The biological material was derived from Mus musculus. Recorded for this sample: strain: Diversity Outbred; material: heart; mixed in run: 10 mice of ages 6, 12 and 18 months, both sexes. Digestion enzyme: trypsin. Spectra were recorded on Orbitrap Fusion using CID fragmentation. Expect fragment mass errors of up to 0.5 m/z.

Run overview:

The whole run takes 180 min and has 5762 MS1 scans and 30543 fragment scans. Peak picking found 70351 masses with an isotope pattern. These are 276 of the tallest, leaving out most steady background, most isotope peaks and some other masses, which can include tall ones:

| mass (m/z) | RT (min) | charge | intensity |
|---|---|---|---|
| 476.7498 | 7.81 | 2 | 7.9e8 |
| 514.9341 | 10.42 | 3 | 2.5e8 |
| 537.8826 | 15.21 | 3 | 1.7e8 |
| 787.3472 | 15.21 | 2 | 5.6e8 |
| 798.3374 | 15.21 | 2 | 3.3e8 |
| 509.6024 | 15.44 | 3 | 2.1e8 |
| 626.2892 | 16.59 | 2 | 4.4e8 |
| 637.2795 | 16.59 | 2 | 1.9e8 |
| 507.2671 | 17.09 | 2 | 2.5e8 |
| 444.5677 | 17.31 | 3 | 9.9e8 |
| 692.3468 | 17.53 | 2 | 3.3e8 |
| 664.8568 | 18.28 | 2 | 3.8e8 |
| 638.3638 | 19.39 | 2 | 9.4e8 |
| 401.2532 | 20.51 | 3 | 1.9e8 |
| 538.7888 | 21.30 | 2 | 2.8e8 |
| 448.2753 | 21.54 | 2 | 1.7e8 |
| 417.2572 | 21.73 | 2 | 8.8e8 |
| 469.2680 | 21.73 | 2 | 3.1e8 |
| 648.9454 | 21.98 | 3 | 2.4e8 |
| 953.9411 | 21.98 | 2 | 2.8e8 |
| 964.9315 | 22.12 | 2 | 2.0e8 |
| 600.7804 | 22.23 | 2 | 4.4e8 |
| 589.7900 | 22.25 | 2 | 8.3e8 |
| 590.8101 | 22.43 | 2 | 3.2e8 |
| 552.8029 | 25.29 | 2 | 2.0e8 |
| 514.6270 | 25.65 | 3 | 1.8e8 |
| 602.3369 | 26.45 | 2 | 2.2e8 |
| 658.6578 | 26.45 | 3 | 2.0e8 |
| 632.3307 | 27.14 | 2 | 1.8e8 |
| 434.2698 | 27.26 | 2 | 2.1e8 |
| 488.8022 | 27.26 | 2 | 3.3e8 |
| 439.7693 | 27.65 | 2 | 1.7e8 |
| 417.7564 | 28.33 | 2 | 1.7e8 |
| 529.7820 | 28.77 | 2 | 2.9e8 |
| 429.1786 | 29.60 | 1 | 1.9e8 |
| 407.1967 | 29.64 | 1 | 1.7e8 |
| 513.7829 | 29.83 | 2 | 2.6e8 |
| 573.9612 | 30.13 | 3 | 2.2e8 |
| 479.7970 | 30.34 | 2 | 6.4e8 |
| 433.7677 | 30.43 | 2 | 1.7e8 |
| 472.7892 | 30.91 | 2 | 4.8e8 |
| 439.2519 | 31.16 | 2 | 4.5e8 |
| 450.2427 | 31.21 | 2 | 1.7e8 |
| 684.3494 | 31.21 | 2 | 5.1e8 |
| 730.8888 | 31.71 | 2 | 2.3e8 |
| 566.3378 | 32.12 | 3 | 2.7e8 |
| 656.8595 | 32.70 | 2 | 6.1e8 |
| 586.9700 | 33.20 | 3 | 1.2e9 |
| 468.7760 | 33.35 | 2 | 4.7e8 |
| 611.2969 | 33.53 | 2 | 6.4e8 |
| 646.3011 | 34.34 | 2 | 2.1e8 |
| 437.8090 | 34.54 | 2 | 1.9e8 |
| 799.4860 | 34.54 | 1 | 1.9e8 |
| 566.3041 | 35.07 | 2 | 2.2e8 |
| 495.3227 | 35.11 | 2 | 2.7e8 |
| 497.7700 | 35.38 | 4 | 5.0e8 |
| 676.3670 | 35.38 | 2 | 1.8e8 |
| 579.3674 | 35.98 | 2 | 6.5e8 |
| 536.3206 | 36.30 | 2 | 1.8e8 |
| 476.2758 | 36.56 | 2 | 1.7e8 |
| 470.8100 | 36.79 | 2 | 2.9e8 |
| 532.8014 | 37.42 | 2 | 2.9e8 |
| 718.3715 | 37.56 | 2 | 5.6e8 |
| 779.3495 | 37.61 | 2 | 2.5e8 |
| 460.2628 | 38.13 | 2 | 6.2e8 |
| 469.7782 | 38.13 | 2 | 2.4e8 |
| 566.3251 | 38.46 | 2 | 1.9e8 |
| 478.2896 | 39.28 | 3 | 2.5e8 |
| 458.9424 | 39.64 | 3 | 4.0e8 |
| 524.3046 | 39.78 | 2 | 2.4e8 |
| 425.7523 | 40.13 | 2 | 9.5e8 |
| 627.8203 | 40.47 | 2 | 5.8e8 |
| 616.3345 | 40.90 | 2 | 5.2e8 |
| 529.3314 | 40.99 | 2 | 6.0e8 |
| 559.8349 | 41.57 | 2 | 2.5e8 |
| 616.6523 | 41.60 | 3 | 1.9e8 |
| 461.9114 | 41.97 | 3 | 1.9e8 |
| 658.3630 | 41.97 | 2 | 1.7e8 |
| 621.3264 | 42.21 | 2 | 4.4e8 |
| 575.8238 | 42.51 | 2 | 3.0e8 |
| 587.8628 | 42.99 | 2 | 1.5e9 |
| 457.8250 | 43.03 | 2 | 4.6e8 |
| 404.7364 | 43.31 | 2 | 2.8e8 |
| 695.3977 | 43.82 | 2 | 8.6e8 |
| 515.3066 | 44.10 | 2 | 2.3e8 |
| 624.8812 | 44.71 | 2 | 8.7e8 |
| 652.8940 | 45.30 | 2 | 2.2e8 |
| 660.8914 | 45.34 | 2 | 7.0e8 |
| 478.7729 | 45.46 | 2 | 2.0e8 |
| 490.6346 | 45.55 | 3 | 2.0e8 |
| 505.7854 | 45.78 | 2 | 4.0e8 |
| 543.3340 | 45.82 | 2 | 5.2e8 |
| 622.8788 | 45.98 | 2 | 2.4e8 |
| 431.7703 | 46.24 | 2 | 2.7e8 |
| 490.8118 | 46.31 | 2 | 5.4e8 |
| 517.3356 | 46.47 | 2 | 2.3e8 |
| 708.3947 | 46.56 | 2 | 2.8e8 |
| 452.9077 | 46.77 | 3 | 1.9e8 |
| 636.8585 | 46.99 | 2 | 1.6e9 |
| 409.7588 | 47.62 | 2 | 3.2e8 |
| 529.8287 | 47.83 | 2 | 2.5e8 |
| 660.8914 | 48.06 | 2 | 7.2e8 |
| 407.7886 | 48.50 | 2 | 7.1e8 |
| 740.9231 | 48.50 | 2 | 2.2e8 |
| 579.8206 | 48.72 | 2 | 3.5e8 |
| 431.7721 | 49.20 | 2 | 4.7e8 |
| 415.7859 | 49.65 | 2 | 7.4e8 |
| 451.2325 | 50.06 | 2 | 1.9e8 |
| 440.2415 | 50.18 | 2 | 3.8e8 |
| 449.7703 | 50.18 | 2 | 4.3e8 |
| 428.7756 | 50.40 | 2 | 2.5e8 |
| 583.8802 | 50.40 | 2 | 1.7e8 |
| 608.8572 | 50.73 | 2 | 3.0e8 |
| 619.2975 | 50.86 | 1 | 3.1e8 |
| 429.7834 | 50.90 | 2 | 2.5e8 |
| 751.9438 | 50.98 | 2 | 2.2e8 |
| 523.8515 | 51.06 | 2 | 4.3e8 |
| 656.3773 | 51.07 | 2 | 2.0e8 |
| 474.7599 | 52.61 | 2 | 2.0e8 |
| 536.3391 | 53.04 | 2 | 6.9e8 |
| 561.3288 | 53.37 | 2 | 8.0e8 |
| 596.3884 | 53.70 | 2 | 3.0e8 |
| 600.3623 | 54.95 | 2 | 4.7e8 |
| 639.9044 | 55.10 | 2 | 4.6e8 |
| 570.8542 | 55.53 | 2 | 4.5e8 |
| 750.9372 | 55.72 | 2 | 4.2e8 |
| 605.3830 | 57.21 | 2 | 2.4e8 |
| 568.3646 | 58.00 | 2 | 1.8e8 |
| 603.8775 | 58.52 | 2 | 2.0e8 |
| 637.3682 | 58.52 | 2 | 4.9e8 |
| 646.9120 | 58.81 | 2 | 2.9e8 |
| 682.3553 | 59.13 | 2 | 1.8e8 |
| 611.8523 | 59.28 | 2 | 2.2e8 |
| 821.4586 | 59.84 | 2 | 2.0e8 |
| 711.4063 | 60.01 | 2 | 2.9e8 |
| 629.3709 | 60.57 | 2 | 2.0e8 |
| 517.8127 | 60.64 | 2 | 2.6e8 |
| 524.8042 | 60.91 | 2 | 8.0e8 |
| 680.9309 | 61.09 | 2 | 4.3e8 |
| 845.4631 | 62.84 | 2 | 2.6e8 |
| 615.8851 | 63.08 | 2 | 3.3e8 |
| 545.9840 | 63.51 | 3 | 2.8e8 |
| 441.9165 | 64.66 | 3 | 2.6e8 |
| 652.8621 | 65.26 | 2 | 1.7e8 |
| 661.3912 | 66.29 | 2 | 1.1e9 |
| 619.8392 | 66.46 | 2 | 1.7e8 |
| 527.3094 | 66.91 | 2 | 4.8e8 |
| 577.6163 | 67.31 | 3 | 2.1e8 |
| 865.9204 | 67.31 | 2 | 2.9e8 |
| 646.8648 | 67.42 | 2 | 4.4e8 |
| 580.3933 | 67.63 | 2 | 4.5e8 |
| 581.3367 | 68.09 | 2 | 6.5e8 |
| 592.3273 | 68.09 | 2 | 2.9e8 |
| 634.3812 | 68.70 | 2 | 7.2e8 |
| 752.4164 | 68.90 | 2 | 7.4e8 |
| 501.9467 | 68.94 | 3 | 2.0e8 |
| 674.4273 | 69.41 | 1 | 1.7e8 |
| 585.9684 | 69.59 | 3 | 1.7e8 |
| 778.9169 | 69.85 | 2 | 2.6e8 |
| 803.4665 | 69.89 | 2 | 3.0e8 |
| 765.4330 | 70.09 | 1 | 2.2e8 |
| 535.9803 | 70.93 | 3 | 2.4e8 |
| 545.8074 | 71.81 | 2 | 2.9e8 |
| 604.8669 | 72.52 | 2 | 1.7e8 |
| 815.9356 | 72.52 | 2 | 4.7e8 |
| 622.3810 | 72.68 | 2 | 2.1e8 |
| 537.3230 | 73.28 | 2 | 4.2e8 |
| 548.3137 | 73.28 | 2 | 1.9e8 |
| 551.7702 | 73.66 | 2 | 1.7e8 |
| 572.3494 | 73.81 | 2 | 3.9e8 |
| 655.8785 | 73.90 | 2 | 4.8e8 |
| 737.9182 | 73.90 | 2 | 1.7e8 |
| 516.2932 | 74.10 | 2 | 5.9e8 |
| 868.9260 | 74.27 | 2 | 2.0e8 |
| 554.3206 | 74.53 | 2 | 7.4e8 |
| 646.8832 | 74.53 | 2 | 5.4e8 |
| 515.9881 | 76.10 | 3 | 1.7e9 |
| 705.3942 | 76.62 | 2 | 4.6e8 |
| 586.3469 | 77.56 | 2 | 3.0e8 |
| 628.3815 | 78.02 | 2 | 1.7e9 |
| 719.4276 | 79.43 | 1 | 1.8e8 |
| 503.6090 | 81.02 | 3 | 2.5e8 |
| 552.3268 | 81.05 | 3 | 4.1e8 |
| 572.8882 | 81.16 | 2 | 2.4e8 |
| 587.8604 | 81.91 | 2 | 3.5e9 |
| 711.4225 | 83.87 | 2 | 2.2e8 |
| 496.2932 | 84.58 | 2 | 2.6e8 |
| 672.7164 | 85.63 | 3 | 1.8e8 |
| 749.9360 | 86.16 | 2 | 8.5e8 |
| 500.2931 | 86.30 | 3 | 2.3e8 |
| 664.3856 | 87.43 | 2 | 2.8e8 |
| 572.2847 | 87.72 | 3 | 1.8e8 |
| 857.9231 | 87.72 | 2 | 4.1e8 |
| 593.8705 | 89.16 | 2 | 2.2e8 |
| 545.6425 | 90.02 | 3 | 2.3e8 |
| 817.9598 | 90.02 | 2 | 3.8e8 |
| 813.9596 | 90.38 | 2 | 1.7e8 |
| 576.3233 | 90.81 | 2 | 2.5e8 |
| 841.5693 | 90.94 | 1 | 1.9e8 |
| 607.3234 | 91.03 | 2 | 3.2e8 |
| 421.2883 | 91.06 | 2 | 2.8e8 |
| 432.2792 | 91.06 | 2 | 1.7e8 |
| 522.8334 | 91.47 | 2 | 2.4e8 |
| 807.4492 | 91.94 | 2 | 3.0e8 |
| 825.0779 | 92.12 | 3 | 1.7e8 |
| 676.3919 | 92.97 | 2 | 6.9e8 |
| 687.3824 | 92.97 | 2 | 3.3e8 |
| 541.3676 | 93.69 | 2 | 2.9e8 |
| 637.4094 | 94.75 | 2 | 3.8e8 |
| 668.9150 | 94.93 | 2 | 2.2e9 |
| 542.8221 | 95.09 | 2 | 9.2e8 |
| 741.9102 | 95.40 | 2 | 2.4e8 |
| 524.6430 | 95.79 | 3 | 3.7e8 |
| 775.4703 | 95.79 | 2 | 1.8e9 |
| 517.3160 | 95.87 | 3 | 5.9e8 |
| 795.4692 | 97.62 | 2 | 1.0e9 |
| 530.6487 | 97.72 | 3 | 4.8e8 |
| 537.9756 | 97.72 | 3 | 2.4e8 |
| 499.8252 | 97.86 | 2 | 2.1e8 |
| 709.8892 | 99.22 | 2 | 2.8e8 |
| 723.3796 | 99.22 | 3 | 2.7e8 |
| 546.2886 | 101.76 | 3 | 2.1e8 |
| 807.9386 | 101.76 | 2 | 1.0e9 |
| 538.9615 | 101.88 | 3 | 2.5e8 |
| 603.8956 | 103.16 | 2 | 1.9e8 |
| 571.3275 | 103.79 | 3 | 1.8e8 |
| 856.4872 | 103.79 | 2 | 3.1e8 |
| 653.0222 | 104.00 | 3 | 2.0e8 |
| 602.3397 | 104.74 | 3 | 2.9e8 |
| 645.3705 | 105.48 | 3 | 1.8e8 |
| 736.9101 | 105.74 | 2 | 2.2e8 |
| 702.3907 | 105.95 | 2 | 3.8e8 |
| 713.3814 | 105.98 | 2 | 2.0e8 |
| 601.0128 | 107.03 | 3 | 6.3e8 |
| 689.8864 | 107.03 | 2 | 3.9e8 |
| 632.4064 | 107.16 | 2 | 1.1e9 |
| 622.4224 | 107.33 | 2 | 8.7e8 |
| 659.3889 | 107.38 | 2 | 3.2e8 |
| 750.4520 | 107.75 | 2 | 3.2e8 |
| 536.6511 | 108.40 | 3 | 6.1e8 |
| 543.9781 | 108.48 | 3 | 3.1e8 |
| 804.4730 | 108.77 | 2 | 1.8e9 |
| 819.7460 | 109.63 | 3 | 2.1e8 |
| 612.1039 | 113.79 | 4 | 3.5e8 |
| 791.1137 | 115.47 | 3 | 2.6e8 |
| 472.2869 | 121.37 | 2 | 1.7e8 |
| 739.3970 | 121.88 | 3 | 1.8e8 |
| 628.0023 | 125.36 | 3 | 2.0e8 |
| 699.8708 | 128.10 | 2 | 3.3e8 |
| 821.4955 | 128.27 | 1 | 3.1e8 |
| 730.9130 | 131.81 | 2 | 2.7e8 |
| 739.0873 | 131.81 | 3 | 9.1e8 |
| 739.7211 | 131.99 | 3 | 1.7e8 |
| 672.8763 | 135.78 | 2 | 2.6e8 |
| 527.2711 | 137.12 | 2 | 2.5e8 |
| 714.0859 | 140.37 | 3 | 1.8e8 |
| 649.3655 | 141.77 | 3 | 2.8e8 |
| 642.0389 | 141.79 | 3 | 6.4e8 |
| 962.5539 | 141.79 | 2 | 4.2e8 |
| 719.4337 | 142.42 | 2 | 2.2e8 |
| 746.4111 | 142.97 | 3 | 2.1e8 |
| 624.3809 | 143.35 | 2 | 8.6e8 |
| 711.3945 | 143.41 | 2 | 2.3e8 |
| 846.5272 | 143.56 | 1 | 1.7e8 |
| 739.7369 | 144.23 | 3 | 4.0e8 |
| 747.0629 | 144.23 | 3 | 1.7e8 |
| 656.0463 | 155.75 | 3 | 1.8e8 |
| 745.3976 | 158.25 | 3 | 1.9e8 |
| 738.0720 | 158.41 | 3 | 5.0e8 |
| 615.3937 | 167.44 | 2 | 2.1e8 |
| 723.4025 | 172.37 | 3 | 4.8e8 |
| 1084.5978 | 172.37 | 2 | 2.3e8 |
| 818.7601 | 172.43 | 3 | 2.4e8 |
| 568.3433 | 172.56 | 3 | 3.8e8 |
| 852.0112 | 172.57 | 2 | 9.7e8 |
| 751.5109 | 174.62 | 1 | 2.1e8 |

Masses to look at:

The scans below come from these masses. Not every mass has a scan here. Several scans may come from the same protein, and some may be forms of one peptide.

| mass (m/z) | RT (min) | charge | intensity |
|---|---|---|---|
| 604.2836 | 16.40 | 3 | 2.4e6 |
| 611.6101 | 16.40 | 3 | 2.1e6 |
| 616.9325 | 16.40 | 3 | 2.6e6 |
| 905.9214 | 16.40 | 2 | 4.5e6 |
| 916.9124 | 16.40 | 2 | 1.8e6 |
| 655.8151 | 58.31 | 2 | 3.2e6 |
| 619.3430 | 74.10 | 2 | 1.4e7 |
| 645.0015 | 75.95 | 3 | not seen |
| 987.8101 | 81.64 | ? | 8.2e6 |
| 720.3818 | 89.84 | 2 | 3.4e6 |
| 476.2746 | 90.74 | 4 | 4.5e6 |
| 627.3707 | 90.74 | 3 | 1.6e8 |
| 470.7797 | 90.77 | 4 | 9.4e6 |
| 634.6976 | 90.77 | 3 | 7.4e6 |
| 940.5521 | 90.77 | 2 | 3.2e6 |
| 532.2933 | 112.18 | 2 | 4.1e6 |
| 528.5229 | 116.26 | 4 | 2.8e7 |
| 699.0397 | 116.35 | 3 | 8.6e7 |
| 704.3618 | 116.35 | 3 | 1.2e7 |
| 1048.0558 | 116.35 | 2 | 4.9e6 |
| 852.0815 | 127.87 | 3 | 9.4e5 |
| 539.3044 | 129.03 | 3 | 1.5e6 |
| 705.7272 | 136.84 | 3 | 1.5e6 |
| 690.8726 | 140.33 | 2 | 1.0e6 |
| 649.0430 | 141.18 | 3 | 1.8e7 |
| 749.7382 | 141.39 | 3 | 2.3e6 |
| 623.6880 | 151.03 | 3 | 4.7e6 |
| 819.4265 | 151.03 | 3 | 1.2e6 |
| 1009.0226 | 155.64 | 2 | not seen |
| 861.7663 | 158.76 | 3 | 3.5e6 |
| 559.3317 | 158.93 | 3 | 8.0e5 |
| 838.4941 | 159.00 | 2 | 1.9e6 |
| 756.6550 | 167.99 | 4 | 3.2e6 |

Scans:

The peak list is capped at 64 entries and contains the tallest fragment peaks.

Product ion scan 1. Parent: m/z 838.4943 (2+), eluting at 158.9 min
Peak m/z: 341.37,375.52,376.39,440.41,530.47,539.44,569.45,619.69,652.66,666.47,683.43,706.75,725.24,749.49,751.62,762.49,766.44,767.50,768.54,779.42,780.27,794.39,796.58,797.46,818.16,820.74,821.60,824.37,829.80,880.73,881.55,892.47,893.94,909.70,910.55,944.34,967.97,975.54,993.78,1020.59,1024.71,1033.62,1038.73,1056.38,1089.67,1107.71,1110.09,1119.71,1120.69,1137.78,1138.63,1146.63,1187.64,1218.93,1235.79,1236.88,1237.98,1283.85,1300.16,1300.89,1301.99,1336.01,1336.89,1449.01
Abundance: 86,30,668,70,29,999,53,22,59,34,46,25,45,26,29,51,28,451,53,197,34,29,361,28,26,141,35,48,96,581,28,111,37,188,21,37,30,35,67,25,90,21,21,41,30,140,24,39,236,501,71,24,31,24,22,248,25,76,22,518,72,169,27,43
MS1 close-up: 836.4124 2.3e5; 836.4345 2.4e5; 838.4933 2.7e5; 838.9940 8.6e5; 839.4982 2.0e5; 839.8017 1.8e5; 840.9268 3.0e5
Assigned peaks: 376.39 y1, 539.44 y2, 652.66 y3, 767.50 y4, 880.73 y5, 993.78 y6, 1107.71 y7, 1236.88 y8, 1336.01 y9, 1449.01 y10, 725.24 y10++, 341.37 b3, 440.41 b4, 569.45 b5, 683.43 b6, 796.58 b7, 909.70 b8, 1024.71 b9, 1137.78 b10, 1300.89 b11, 749.49 y4-H2O, 1218.93 y8-H2O, 666.47 b6-NH3, 779.42 b7-NH3, 1119.71 b10-H2O, 1120.69 b10-NH3, 1283.85 b11-NH3, 829.80 precursor-H2O++, 768.54 y4 isotope, 780.27 b7-NH3 isotope, 797.46 b7 isotope, 881.55 y5 isotope, 910.55 b8 isotope, 1138.63 b10 isotope, 1237.98 y8 isotope, 1301.99 b11 isotope, 1336.89 y9 isotope
Peptide candidates:
- NLLVENIIDIYK[TMT6plex]	confident
Protein: Tripartite motif-containing protein 54 (Trim54, Q9ERP3) (or a close relative)

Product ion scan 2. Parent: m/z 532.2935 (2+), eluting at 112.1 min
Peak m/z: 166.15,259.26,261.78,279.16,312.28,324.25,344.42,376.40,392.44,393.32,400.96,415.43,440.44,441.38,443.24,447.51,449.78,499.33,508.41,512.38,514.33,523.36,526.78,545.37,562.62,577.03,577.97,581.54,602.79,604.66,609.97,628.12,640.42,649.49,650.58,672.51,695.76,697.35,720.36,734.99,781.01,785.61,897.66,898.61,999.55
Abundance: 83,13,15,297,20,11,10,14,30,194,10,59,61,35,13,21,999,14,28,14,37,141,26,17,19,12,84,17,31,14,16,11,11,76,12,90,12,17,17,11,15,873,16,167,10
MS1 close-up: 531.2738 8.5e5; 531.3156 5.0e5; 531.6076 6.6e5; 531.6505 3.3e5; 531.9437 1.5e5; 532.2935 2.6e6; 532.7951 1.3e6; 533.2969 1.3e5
Assigned peaks: 166.15 y1, 279.16 y2, 392.44 y3, 649.49 y5, 415.43 b2, 672.51 b4, 785.61 b5, 898.61 b6, 523.36 precursor-H2O++, 650.58 y5 isotope
Peptide candidates:
- [TMT6plex]-NAPC[Carbamidomethyl]ILF	confident
Protein: Mitochondrial inner membrane m-AAA protease component AFG3L2 (Afg3l2, Q8JZQ2)

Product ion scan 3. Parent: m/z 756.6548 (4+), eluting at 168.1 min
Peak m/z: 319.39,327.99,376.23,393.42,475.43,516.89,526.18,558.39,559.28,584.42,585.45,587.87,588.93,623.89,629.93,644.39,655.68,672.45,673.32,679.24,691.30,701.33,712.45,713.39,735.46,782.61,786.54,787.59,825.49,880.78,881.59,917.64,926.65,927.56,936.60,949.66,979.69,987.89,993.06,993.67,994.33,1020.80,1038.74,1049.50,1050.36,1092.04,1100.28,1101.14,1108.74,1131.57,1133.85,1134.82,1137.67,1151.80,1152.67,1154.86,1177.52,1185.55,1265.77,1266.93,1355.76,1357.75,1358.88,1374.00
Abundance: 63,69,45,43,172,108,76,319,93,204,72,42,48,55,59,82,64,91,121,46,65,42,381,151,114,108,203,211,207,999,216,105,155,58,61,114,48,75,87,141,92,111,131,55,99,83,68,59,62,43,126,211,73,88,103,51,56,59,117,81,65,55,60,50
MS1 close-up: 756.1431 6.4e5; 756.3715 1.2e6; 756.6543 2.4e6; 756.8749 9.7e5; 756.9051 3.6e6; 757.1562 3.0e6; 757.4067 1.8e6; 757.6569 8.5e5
Assigned peaks: 319.39 y3, 584.42 y5, 712.45 y7, 825.49 y8, 926.65 y9, 644.39 y12++, 782.61 y14++, 880.78 y16++, 987.89 y18++, 672.45 b4, 786.54 b5, 949.66 b6, 475.43 b6++, 1151.80 b8, 917.64 b14++, 993.06 b15++, 1100.28 b17++, 585.45 y5 isotope, 713.39 y7 isotope, 927.56 y9 isotope
Peptide candidates:
- [TMT6plex]-TEVLNYTTIPVYLPEITIGAHQGSR + a sodium ion in place of a proton (+21.982 Da) (site open)	probable
Protein: NADH dehydrogenase [ubiquinone] 1 alpha subcomplex subunit 10, mitochondrial (Ndufa10, Q99LC3)

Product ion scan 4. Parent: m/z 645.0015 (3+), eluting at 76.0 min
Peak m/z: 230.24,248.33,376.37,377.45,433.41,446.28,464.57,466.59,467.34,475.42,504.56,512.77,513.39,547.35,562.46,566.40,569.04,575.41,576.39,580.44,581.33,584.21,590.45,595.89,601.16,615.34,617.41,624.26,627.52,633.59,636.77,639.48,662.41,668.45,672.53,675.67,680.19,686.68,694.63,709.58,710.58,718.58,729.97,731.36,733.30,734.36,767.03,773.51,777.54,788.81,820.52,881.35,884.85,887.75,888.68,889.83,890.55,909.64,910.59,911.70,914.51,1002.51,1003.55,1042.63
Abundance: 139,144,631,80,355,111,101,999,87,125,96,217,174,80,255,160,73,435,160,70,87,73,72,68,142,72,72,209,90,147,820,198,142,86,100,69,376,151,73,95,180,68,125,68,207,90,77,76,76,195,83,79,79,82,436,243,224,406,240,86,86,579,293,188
Assigned peaks: 376.37 y1, 475.42 y2, 562.46 y3, 675.67 y4, 909.64 y6, 601.16 y9++, 636.77 y10++, 680.19 y11++, 446.28 b2, 575.41 b3, 662.41 b4, 733.30 b5, 512.77 b8++, 686.68 b11++, 729.97 b12++, 627.52 y10-H2O++, 547.35 a3, 377.45 y1 isotope, 576.39 b3 isotope, 734.36 b5 isotope, 910.59 y6 isotope
Peptide candidates:
- [TMT6plex]-ESESAPGDFSLSVK[TMT6plex] with a sodium ion in place of a proton (+21.982 Da) (unlocalised)	probable
Protein: Growth factor receptor-bound protein 2 (Grb2, Q60631)

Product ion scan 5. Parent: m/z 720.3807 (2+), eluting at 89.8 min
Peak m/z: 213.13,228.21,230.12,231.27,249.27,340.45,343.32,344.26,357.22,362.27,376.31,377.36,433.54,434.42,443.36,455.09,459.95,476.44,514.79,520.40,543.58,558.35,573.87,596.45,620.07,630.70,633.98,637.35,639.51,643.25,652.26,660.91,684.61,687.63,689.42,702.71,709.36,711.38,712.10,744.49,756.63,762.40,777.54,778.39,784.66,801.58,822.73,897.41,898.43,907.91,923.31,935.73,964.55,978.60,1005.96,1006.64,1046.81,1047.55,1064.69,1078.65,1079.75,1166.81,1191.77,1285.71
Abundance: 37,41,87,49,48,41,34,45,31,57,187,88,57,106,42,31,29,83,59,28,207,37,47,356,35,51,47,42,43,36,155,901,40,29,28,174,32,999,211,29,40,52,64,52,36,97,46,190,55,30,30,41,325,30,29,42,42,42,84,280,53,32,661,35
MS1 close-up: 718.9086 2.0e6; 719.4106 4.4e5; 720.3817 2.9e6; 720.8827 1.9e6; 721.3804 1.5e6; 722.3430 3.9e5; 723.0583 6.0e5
Assigned peaks: 249.27 y2, 362.27 y3, 476.44 y4, 639.51 y5, 897.41 y8, 343.32 b1, 543.58 b3, 687.63 b5, 801.58 b6, 964.55 b7, 1078.65 b8, 1191.77 b9, 344.26 y3-H2O, 711.38 precursor-H2O++, 898.43 y8 isotope, 1079.75 b8 isotope
Peptide candidates:
- [TMT6plex]-LSISGNYNLET	confident
Protein: Alpha-1-antitrypsin 1-5 (Serpina1e, Q00898)

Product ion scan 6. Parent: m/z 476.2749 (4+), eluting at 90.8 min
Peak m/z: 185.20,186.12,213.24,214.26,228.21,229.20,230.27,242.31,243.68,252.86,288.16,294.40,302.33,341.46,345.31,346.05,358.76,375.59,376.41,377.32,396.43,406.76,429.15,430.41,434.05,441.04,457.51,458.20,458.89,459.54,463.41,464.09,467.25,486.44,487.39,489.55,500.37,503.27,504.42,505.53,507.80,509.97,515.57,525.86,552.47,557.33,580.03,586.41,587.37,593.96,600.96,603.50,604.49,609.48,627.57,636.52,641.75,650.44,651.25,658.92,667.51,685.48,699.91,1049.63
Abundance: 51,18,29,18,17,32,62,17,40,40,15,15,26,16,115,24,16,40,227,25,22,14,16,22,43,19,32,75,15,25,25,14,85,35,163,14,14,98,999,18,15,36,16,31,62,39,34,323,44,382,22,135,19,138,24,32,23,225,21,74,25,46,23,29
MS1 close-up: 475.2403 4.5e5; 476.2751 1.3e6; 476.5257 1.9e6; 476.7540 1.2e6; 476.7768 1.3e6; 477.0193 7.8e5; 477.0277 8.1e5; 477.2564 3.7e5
Assigned peaks: 376.41 y1, 504.42 y2, 252.86 y2++, 603.50 y3, 302.33 y3++, 503.27 y6++, 552.47 y7++, 609.48 y8++, 658.92 y9++, 345.31 b1, 586.41 b3, 685.48 b4, 1049.63 b7, 593.96 b8++, 699.91 b10++, 486.44 y2-H2O, 487.39 y2-NH3, 667.51 b4-H2O, 430.41 a2, 377.32 y1 isotope, 505.53 y2 isotope, 587.37 b3 isotope, 604.49 y3 isotope
Peptide candidates:
- [TMT6plex]-DLQVNVEHLVQK[TMT6plex] plus a sodium ion in place of a proton (+21.982 Da), site not determined	probable
Protein: ATP-dependent 6-phosphofructokinase, muscle type (Pfkm, P47857)

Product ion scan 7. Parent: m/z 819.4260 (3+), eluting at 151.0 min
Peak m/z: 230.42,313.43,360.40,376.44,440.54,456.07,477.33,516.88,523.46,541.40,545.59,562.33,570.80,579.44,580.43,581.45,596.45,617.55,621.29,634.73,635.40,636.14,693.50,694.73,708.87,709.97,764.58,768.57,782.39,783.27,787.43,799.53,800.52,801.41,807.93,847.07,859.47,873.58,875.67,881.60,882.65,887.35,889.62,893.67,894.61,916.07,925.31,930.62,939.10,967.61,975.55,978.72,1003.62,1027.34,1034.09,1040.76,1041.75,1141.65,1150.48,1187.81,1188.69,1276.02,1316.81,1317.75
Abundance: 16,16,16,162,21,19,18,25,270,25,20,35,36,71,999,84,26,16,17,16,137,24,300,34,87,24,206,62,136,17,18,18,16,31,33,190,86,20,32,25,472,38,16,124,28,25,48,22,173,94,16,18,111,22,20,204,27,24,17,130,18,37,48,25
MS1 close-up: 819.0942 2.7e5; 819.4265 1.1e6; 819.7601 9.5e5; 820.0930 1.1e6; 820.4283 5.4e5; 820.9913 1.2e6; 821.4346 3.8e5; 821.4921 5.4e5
Assigned peaks: 376.44 y1, 523.46 y2, 580.43 y3, 693.50 y4, 764.58 y5, 893.67 y6, 1040.76 y7, 1187.81 y8, 1316.81 y9, 859.47 b5, 1003.62 b7, 635.40 b9++, 708.87 b10++, 782.39 b11++, 847.07 b12++, 882.65 b13++, 939.10 b14++, 967.61 b15++, 875.67 y6-H2O, 873.58 b13-H2O++, 581.45 y3 isotope, 894.61 y6 isotope, 1041.75 y7 isotope, 1188.69 y8 isotope, 1317.75 y9 isotope
Peptide candidates:
- [TMT6plex]-INC[Carbamidomethyl]LEGSHEFFEAIGFK[TMT6plex]	confident
Protein: UBX domain-containing protein 6 (Ubxn6, Q99PL6)

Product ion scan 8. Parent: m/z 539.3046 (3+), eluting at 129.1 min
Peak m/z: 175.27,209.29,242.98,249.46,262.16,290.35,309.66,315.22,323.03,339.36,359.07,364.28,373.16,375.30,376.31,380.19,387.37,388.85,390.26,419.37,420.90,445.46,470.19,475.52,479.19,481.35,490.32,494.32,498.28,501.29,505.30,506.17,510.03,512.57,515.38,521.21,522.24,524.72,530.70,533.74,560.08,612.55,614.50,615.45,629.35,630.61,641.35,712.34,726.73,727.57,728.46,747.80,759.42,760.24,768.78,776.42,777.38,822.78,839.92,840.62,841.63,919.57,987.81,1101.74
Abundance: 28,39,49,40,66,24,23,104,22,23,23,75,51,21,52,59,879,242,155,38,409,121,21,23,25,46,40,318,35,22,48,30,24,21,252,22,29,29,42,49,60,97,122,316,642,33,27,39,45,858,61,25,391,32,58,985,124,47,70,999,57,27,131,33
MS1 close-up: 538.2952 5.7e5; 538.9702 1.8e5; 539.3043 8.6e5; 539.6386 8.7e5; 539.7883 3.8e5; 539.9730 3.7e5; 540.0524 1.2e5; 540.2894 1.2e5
Assigned peaks: 175.27 y1, 290.35 y2, 387.37 y3, 515.38 y4, 629.35 y5, 315.22 y5++, 776.42 y6, 388.85 y6++, 445.46 y7++, 614.50 b4, 727.57 b5, 840.62 b6, 420.90 b6++, 987.81 b7, 494.32 b7++, 1101.74 b8, 615.45 b9++, 759.42 y6-NH3, 728.46 b5 isotope, 760.24 y6-NH3 isotope, 777.38 y6 isotope, 841.63 b6 isotope
Peptide candidates:
- [TMT6plex]-VLGDLIFNQPDR	confident
Protein: Dephospho-CoA kinase domain-containing protein (Dcakd, Q8BHC4)

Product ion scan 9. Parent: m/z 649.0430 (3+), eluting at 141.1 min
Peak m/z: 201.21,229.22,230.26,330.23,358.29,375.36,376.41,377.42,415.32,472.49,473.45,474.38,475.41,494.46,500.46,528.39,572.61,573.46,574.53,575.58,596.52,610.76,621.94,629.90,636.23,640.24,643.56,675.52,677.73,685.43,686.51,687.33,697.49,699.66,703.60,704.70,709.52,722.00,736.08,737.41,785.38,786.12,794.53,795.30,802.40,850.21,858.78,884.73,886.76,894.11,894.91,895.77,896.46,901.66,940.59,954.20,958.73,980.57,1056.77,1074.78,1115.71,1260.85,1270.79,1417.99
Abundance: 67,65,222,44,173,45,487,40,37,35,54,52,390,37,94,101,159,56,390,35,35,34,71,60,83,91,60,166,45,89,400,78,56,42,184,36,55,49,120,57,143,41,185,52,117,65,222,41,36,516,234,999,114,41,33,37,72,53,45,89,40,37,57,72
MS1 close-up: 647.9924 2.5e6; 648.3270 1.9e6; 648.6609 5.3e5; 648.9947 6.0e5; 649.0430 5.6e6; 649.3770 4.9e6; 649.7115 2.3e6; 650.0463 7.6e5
Assigned peaks: none made
Peptide candidates: unknown

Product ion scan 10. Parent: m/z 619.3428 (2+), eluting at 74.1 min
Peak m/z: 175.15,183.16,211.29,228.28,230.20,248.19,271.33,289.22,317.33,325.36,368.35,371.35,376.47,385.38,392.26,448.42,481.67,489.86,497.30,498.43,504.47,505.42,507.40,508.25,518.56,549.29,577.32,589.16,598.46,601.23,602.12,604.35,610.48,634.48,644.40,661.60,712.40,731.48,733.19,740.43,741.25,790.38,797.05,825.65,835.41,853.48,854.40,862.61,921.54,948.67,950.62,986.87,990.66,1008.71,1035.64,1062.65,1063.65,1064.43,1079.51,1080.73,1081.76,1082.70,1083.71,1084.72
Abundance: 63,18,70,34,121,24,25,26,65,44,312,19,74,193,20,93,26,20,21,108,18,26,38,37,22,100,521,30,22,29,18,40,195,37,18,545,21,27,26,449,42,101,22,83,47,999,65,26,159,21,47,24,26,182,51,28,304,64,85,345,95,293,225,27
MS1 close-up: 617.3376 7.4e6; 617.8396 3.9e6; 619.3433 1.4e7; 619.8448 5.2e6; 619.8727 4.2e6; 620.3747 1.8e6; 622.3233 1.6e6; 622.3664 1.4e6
Assigned peaks: 175.15 y1, 385.38 y3, 498.43 y4, 661.60 y5, 790.38 y6, 921.54 y7, 317.33 b1, 448.42 b2, 577.32 b3, 740.43 b4, 853.48 b5, 950.62 b6, 1063.65 b7, 271.33 y2-NH3, 368.35 y3-NH3, 835.41 b5-H2O, 289.22 a1, 549.29 a3, 712.40 a4, 1035.64 a7, 610.48 precursor-H2O++, 741.25 b4 isotope, 854.40 b5 isotope
Peptide candidates:
- [TMT6plex]-SMEYLPLR	confident
Protein: Dephospho-CoA kinase domain-containing protein (Dcakd, Q8BHC4)

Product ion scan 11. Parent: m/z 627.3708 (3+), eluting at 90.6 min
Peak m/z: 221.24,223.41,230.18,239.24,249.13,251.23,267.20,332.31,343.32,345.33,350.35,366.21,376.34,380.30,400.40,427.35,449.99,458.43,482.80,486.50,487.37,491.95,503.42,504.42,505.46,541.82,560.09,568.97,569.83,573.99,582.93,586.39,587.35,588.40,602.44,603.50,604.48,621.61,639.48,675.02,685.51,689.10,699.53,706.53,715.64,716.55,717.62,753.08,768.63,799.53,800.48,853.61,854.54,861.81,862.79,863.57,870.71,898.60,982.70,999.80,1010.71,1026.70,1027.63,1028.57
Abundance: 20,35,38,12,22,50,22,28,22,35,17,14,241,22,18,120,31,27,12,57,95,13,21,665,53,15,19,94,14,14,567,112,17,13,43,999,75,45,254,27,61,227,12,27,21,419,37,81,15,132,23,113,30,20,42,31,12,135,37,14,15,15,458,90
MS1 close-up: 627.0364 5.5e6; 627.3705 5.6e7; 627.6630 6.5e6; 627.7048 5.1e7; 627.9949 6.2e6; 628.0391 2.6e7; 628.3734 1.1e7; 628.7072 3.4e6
Relative to scan 6, this peptide measures about 21.98 Da lighter. The peaks in common include scan 6's b1, b3, b4, y1, y2 and y3. Moved by the same mass, divided by the ion's charge: that scan's b7 to 1027.63, b8++ to 582.93, b10++ to 689.10.
Assigned peaks: 376.34 y1, 504.42 y2, 603.50 y3, 716.55 y4, 853.61 y5, 427.35 y5++, 982.70 y6, 345.33 b1, 458.43 b2, 586.39 b3, 685.51 b4, 799.53 b5, 898.60 b6, 449.99 b6++, 1027.63 b7, 582.93 b8++, 689.10 b10++, 753.08 b11++, 487.37 y2-NH3, 587.35 b3 isotope, 604.48 y3 isotope, 717.62 y4 isotope, 800.48 b5 isotope, 854.54 y5 isotope, 1028.57 b7 isotope
Peptide candidates:
- [TMT6plex]-DLQVNVEHLVQK[TMT6plex]	confident
Protein: ATP-dependent 6-phosphofructokinase, muscle type (Pfkm, P47857)

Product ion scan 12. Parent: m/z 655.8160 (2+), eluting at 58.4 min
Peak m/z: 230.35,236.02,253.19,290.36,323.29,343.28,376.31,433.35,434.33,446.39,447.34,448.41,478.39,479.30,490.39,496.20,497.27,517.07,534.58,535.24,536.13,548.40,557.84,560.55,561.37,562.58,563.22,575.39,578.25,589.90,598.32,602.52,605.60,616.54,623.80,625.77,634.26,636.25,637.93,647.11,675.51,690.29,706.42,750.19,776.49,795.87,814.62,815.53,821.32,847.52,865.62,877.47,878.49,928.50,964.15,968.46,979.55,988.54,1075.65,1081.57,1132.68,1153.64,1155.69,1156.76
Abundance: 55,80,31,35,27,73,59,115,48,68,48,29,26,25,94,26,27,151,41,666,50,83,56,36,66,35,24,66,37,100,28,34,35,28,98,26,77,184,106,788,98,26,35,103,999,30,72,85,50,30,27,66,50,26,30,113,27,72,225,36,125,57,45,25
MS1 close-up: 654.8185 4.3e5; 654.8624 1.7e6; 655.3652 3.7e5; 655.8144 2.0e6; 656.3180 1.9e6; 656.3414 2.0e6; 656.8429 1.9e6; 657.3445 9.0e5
Assigned peaks: 236.02 y2, 535.24 y5, 636.25 y6, 750.19 y7, 821.32 y8, 968.46 y9, 343.28 b1, 490.39 b2, 561.37 b3, 675.51 b4, 776.49 b5, 988.54 b7, 1075.65 b8, 1132.68 b9, 647.11 precursor-H2O++, 536.13 y5 isotope
Peptide candidates:
- [TMT6plex]-IFANTPDSGC[Carbamidomethyl]	confident
Protein: ATP-dependent 6-phosphofructokinase, muscle type (Pfkm, P47857)

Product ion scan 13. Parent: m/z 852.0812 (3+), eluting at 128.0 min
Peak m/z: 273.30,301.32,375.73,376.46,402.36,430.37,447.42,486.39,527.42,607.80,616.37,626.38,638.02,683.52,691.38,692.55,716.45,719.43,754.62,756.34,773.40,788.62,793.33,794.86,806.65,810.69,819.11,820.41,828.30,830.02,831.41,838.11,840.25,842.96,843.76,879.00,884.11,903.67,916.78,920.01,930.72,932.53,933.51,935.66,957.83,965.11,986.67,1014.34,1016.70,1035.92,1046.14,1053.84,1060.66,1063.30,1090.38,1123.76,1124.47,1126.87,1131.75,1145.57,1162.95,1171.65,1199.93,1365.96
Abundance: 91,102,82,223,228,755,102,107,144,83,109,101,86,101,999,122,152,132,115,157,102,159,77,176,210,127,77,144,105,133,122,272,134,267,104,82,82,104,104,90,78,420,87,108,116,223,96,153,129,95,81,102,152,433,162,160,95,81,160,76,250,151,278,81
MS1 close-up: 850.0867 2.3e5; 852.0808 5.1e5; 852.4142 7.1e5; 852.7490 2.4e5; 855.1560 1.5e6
Assigned peaks: 376.46 y1, 691.38 y3, 806.65 y4, 935.66 y5, 1123.76 y7, 638.02 y8++, 794.86 y11++, 965.11 y14++, 1063.30 y16++, 301.32 b1, 430.37 b2, 527.42 b3, 626.38 b4, 683.52 b5, 1053.84 b8, 716.45 b11++, 810.69 b13++, 932.53 b15++, 1090.38 b17++, 788.62 y4-H2O, 1016.70 b16-H2O++, 273.30 a1, 402.36 a2, 692.55 y3 isotope
Peptide candidates:
- [TMT6plex]-AEPVGPWSQVEGMEDWEK[TMT6plex] and a sodium ion in place of a proton (+21.982 Da), position not fixed by the fragments	probable
Protein: Zinc-alpha-2-glycoprotein (Azgp1, Q64726)

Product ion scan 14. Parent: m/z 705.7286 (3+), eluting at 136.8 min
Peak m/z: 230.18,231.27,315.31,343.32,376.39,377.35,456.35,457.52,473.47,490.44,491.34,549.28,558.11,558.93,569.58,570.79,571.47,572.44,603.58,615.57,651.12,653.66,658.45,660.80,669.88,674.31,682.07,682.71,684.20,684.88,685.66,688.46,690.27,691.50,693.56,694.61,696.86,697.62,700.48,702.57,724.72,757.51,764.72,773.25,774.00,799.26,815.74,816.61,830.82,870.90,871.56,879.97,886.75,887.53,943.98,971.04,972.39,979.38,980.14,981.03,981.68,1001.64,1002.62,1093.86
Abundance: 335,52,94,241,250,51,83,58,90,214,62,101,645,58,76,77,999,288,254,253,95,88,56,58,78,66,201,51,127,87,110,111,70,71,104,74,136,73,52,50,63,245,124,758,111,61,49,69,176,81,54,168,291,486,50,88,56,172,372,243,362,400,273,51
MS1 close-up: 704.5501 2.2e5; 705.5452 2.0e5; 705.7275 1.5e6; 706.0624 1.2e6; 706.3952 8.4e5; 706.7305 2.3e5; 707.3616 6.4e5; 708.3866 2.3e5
Assigned peaks: none made
Peptide candidates: unknown

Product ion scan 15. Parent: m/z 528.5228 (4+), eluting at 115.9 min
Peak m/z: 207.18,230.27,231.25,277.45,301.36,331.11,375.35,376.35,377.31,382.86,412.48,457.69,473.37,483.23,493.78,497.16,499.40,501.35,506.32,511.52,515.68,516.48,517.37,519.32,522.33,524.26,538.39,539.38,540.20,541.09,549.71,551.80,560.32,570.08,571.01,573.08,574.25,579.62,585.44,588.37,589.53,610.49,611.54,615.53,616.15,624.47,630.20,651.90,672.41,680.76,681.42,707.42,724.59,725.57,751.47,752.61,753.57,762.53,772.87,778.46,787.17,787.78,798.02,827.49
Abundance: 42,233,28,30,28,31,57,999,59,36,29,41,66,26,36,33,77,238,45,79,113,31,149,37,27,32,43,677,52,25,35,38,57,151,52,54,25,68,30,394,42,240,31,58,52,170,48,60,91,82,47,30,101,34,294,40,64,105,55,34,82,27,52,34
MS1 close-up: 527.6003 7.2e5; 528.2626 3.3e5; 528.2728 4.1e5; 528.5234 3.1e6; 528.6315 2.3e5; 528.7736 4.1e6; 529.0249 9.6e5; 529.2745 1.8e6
Assigned peaks: 376.35 y1, 539.38 y2, 610.49 y3, 724.59 y4, 624.47 y8++, 680.76 y9++, 762.53 y10++, 798.02 y11++, 517.37 b3, 588.37 b4, 751.47 b5, 787.17 b12++, 522.33 y2-NH3, 707.42 y4-NH3, 499.40 b3-H2O, 377.31 y1 isotope, 540.20 y2 isotope, 589.53 b4 isotope, 611.54 y3 isotope, 725.57 y4 isotope, 752.61 b5 isotope
Peptide candidates:
- [TMT6plex]-VTSAYLQDIENAYK[TMT6plex], carrying a calcium ion in place of two protons (+37.947 Da) at an undetermined site	probable
Protein: NADH dehydrogenase [ubiquinone] 1 alpha subcomplex subunit 10, mitochondrial (Ndufa10, Q99LC3)

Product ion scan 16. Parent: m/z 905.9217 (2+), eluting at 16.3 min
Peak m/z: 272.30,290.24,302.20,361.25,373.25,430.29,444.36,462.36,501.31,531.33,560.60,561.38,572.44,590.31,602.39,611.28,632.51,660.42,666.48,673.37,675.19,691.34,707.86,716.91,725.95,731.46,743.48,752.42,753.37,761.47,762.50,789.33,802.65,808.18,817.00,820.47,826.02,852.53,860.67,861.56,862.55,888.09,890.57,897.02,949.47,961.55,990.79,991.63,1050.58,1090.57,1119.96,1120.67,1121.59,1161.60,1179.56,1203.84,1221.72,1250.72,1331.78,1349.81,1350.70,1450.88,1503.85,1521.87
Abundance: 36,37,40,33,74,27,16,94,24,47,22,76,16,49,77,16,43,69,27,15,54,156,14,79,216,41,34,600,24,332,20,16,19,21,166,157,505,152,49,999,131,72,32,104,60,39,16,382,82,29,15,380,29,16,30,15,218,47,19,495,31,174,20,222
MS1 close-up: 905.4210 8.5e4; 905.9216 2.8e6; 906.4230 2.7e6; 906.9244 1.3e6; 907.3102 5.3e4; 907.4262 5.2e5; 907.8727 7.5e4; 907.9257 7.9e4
Assigned peaks: 290.24 y3, 361.25 y4, 462.36 y5, 590.31 y6, 691.34 y7, 820.47 y8, 949.47 y9, 1050.58 y10, 1179.56 y11, 1250.72 y12, 561.38 b3, 632.51 b4, 761.47 b5, 862.55 b6, 991.63 b7, 1120.67 b8, 1221.72 b9, 1349.81 b10, 1450.88 b11, 1521.87 b12, 272.30 y3-H2O, 444.36 y5-H2O, 572.44 y6-H2O, 1161.60 y11-H2O, 743.48 b5-H2O, 1331.78 b10-H2O, 1503.85 b12-H2O, 897.02 precursor-H2O++, 762.50 b5 isotope, 1121.59 b8 isotope, 1350.70 b10 isotope
Peptide candidates:
- [TMT6plex]-TTEAETEETQTAEAA	confident
Protein: Large ribosomal subunit protein uL1m (Mrpl1, Q99N96)

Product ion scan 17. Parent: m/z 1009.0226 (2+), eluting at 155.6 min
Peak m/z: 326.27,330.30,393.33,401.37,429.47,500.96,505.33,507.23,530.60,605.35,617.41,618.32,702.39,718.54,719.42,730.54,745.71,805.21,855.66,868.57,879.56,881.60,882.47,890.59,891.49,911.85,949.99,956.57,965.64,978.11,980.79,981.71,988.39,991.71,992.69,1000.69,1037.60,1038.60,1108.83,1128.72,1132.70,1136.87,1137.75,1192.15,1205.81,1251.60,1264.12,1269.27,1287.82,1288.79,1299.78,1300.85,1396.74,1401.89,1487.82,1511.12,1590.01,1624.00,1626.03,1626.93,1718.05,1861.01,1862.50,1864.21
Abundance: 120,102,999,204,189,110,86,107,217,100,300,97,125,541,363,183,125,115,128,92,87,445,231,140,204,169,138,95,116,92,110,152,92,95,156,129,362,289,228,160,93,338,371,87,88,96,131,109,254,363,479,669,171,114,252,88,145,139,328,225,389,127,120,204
Assigned peaks: 393.33 y3, 718.54 y6, 881.60 y7, 980.79 y8, 1287.82 y10, 1487.82 y12, 429.47 b3, 617.41 b5, 730.54 b6, 890.59 b7, 1037.60 b8, 1136.87 b9, 1299.78 b10, 1396.74 b11, 330.30 a2, 401.37 a3, 618.32 b5 isotope, 882.47 y7 isotope, 1038.60 b8 isotope
Peptide candidates:
- [TMT6plex]-AGATSLC[Carbamidomethyl]FVYPLDFAR	confident
Protein: ADP/ATP translocase 1 (Slc25a4, P48962) (or a close relative)

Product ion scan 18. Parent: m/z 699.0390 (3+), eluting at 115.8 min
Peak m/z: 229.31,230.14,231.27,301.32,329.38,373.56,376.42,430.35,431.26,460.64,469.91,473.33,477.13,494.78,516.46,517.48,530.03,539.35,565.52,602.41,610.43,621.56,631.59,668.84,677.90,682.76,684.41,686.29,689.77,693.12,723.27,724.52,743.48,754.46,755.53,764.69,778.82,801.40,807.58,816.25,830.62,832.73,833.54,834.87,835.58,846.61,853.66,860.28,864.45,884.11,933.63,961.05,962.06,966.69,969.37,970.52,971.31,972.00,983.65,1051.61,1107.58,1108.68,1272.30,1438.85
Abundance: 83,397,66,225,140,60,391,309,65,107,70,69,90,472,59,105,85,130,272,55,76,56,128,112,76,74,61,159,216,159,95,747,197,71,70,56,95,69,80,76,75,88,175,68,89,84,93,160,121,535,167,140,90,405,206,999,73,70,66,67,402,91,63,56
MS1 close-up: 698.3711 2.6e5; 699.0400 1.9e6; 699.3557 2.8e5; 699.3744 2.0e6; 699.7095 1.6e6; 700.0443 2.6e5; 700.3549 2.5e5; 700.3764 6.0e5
Against scan 15, this peptide measures about 15.97 Da lighter. Recurring here: scan 15's b3, y1, y2, y3 and y4. Shifted by that mass, divided by the ion's charge: that scan's b12++ to 778.82, y10++ to 754.46.
Assigned peaks: 376.42 y1, 539.35 y2, 610.43 y3, 724.52 y4, 853.66 y5, 966.69 y6, 754.46 y10++, 833.54 y12++, 884.11 y13++, 329.38 b1, 430.35 b2, 517.48 b3, 864.45 b6, 565.52 b8++, 686.29 b10++, 743.48 b11++, 778.82 b12++, 835.58 y5-H2O, 846.61 b6-H2O, 301.32 a1, 693.12 precursor-H2O+++, 431.26 b2 isotope
Peptide candidates:
- [TMT6plex]-VTSAYLQDIENAYK[TMT6plex], carrying a sodium ion in place of a proton (+21.982 Da) at an undetermined site	probable
Protein: NADH dehydrogenase [ubiquinone] 1 alpha subcomplex subunit 10, mitochondrial (Ndufa10, Q99LC3)

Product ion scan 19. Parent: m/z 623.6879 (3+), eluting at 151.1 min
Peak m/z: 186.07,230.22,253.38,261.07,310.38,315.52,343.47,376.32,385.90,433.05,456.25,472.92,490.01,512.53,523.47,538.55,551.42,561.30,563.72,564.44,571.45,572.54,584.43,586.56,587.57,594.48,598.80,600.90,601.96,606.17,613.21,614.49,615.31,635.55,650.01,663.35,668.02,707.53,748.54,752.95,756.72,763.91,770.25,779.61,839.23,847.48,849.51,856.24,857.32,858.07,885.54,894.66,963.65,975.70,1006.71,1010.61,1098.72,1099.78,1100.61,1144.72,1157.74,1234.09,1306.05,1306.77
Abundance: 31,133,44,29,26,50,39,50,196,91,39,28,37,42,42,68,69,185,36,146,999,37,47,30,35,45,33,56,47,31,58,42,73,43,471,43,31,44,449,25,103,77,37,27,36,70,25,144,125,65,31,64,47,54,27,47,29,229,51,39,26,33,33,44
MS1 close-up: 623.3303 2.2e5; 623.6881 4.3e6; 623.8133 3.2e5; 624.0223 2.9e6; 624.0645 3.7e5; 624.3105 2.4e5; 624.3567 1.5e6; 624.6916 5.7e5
Assigned peaks: none made
Peptide candidates: unidentified

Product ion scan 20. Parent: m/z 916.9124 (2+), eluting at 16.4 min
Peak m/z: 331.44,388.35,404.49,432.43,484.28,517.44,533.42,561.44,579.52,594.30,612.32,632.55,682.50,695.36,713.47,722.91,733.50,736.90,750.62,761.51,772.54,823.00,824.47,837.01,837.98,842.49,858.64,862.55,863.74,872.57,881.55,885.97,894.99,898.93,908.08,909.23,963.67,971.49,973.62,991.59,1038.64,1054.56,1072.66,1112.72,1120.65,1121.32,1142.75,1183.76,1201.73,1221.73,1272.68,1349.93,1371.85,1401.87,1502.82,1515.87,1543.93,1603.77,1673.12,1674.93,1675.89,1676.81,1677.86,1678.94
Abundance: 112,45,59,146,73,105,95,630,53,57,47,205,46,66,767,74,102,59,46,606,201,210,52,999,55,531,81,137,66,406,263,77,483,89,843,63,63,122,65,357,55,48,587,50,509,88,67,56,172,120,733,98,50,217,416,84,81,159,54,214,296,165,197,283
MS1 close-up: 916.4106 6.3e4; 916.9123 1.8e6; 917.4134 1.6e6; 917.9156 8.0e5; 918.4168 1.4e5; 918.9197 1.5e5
Relative to scan 16, this peptide measures about 21.98 Da heavier. Shared peaks include that scan's b3, b4, b5, b6, b7, b8, b9 and b10. Shifted by that mass: that scan's y5 to 484.28, y6 to 612.32, y7 to 713.47, y8 to 842.49, y9 to 971.49.
Assigned peaks: 484.28 y5, 612.32 y6, 713.47 y7, 842.49 y8, 971.49 y9, 1072.66 y10, 1201.73 y11, 1272.68 y12, 1401.87 y13, 1502.82 y14, 331.44 b1, 432.43 b2, 561.44 b3, 632.55 b4, 761.51 b5, 862.55 b6, 991.59 b7, 1120.65 b8, 1221.73 b9, 1349.93 b10, 695.36 y7-H2O, 824.47 y8-H2O, 1054.56 y10-H2O, 1183.76 y11-H2O, 973.62 b7-H2O, 404.49 a2, 533.42 a3, 733.50 a5, 963.67 a7, 908.08 precursor-H2O++, 863.74 b6 isotope
Peptide candidates:
- [TMT6plex]-TTEAETEETQTAEAA plus a sodium ion in place of a proton (+21.982 Da), site not determined	probable
Protein: Large ribosomal subunit protein uL1m (Mrpl1, Q99N96)

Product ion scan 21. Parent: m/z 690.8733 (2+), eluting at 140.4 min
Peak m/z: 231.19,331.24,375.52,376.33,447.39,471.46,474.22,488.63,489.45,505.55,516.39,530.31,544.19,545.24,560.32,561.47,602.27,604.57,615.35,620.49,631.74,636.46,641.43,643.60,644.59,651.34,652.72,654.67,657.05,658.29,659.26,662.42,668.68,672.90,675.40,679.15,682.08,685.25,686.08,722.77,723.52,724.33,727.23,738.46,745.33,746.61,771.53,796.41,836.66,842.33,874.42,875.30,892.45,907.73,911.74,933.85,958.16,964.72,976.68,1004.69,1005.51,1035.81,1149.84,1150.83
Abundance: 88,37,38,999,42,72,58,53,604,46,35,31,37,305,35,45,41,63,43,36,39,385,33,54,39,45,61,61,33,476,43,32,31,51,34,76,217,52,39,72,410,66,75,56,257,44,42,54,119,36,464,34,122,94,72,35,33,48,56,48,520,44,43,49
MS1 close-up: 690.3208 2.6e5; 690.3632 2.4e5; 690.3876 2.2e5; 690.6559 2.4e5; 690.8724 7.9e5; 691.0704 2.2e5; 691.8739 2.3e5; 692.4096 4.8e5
Assigned peaks: 376.33 y1, 489.45 y2, 636.46 y3, 723.52 y4, 836.66 y5, 907.73 y6, 1035.81 y7, 1150.83 y8, 231.19 b2, 474.22 b4, 545.24 b5, 658.29 b6, 745.33 b7, 892.45 b8, 1005.51 b9, 471.46 y2-H2O, 874.42 b8-H2O, 682.08 precursor-H2O++, 659.26 b6 isotope, 724.33 y4 isotope, 875.30 b8-H2O isotope
Peptide candidates:
- [Acetyl]-MGDQALSFLK[TMT6plex]	confident
Protein: ADP/ATP translocase 1 (Slc25a4, P48962)

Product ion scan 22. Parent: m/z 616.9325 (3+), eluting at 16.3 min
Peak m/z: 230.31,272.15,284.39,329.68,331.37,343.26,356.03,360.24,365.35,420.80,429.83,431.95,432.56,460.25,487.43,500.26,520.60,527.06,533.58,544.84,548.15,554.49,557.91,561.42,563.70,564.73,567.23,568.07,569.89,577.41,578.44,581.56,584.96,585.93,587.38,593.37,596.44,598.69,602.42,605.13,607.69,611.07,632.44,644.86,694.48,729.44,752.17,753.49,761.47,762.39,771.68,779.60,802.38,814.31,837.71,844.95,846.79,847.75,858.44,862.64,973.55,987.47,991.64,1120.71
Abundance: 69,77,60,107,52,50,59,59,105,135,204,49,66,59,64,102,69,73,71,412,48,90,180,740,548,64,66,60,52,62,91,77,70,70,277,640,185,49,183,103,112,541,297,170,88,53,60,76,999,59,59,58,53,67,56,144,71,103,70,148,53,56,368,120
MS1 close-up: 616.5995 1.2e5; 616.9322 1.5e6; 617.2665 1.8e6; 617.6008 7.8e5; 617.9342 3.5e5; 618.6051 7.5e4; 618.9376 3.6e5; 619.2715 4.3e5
Relative to scan 16, the neutral mass is about 37.95 Da heavier. Shared peaks include that scan's b3, b4, b6, b7 and b8. Moved by the same mass: scan 16's y5 to 500.26, y7 to 729.44, y8 to 858.44, y9 to 987.47.
Assigned peaks: 500.26 y5, 729.44 y7, 858.44 y8, 987.47 y9, 331.37 b1, 561.42 b3, 632.44 b4, 862.64 b6, 991.64 b7, 1120.71 b8, 844.95 b13++, 973.55 b7-H2O, 487.43 b7-H2O++, 602.42 b9-H2O++, 761.47 b5 or b12++, 611.07 precursor-H2O+++
Peptide candidates:
- [TMT6plex]-TTEAETEETQTAEAA with a calcium ion in place of two protons (+37.947 Da) (unlocalised)	probable
Protein: Large ribosomal subunit protein uL1m (Mrpl1, Q99N96)

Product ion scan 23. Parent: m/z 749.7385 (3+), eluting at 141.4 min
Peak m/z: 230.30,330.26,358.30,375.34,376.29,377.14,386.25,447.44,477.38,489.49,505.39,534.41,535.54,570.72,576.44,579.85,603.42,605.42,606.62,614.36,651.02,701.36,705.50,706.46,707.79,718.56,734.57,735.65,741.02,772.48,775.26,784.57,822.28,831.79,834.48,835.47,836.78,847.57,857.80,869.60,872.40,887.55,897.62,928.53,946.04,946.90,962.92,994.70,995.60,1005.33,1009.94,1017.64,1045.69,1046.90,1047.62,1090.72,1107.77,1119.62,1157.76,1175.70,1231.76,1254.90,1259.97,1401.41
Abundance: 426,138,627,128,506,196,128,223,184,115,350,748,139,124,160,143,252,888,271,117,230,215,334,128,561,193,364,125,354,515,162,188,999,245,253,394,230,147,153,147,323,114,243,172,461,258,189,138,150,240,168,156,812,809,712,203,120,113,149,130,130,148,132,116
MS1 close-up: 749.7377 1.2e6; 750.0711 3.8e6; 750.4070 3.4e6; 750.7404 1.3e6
Assigned peaks: none made
Peptide candidates: unknown

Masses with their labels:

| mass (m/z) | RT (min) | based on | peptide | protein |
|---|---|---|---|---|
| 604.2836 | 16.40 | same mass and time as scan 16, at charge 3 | [TMT6plex]-TTEAETEETQTAEAA | Mrpl1 |
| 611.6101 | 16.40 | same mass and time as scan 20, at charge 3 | [TMT6plex]-TTEAETEETQTAEAA plus a sodium ion in place of a proton (+21.982 Da), site not determined | Mrpl1 |
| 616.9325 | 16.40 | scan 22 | [TMT6plex]-TTEAETEETQTAEAA + a calcium ion in place of two protons (+37.947 Da) (site open) | Mrpl1 |
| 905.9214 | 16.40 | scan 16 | [TMT6plex]-TTEAETEETQTAEAA | Mrpl1 |
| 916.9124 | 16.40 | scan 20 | [TMT6plex]-TTEAETEETQTAEAA with a sodium ion in place of a proton (+21.982 Da) (unlocalised) | Mrpl1 |
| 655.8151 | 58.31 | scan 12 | [TMT6plex]-IFANTPDSGC[Carbamidomethyl] | Pfkm |
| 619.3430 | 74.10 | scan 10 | [TMT6plex]-SMEYLPLR | Dcakd |
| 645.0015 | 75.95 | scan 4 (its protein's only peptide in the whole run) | [TMT6plex]-ESESAPGDFSLSVK[TMT6plex] and a sodium ion in place of a proton (+21.982 Da), position not fixed by the fragments | Grb2 (rests on one peptide) |
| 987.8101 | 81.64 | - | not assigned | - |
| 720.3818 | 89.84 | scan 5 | [TMT6plex]-LSISGNYNLET | Serpina1e |
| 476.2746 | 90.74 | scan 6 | [TMT6plex]-DLQVNVEHLVQK[TMT6plex] plus a sodium ion in place of a proton (+21.982 Da), site not determined | Pfkm |
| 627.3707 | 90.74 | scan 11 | [TMT6plex]-DLQVNVEHLVQK[TMT6plex] | Pfkm |
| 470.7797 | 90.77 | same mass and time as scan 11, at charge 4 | [TMT6plex]-DLQVNVEHLVQK[TMT6plex] | Pfkm |
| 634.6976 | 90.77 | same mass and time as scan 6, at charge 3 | [TMT6plex]-DLQVNVEHLVQK[TMT6plex] with a sodium ion in place of a proton (+21.982 Da); the site is not settled | Pfkm |
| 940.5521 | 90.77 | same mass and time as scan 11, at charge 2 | [TMT6plex]-DLQVNVEHLVQK[TMT6plex] | Pfkm |
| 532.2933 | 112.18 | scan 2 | [TMT6plex]-NAPC[Carbamidomethyl]ILF | Afg3l2 |
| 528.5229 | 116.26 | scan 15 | [TMT6plex]-VTSAYLQDIENAYK[TMT6plex] and a calcium ion in place of two protons (+37.947 Da), position not fixed by the fragments | Ndufa10 |
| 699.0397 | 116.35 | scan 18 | [TMT6plex]-VTSAYLQDIENAYK[TMT6plex] and a sodium ion in place of a proton (+21.982 Da), position not fixed by the fragments | Ndufa10 |
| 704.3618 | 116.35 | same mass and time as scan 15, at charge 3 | [TMT6plex]-VTSAYLQDIENAYK[TMT6plex] with a calcium ion in place of two protons (+37.947 Da) (unlocalised) | Ndufa10 |
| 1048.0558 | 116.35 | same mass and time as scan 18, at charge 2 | [TMT6plex]-VTSAYLQDIENAYK[TMT6plex] and a sodium ion in place of a proton (+21.982 Da), position not fixed by the fragments | Ndufa10 |
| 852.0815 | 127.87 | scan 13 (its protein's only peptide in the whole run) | [TMT6plex]-AEPVGPWSQVEGMEDWEK[TMT6plex] plus a sodium ion in place of a proton (+21.982 Da), site not determined | Azgp1 (rests on one peptide) |
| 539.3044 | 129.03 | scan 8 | [TMT6plex]-VLGDLIFNQPDR | Dcakd |
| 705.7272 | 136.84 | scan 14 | not assigned | - |
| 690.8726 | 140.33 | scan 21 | [Acetyl]-MGDQALSFLK[TMT6plex] | Slc25a4 |
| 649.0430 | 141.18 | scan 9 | not assigned | - |
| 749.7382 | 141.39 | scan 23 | not assigned | - |
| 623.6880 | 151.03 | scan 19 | not assigned | - |
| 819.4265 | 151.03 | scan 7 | [TMT6plex]-INC[Carbamidomethyl]LEGSHEFFEAIGFK[TMT6plex] | Ubxn6 |
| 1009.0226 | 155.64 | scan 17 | [TMT6plex]-AGATSLC[Carbamidomethyl]FVYPLDFAR | Slc25a4 (or a close relative) |
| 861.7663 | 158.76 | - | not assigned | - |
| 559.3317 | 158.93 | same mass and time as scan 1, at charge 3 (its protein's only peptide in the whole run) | NLLVENIIDIYK[TMT6plex] | Trim54 (or a close relative) (rests on one peptide) |
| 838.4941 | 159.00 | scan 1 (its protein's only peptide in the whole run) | NLLVENIIDIYK[TMT6plex] | Trim54 (or a close relative) (rests on one peptide) |
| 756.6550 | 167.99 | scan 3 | [TMT6plex]-TEVLNYTTIPVYLPEITIGAHQGSR and a sodium ion in place of a proton (+21.982 Da), position not fixed by the fragments | Ndufa10 |

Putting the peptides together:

- Scans 3, 15 and 18: 2 peptides of NADH dehydrogenase [ubiquinone] 1 alpha subcomplex subunit 10, mitochondrial (Ndufa10, Q99LC3). These scans cover residues 229-242 and 302-326 of its 355 residues.
- Scans 6, 11 and 12: 2 peptides of ATP-dependent 6-phosphofructokinase, muscle type (Pfkm, P47857). These scans cover residues 604-615 and 700-709 of its 780 residues.
- Scans 8 and 10: 2 peptides of Dephospho-CoA kinase domain-containing protein (Dcakd, Q8BHC4). These scans cover residues 68-79 and 199-206 of its 231 residues.
- Scans 17 and 21: 2 peptides of ADP/ATP translocase 1 (Slc25a4, P48962). These scans cover residues 1-10 and 123-138 of its 298 residues. 1 of the peptides could also come from a close relative.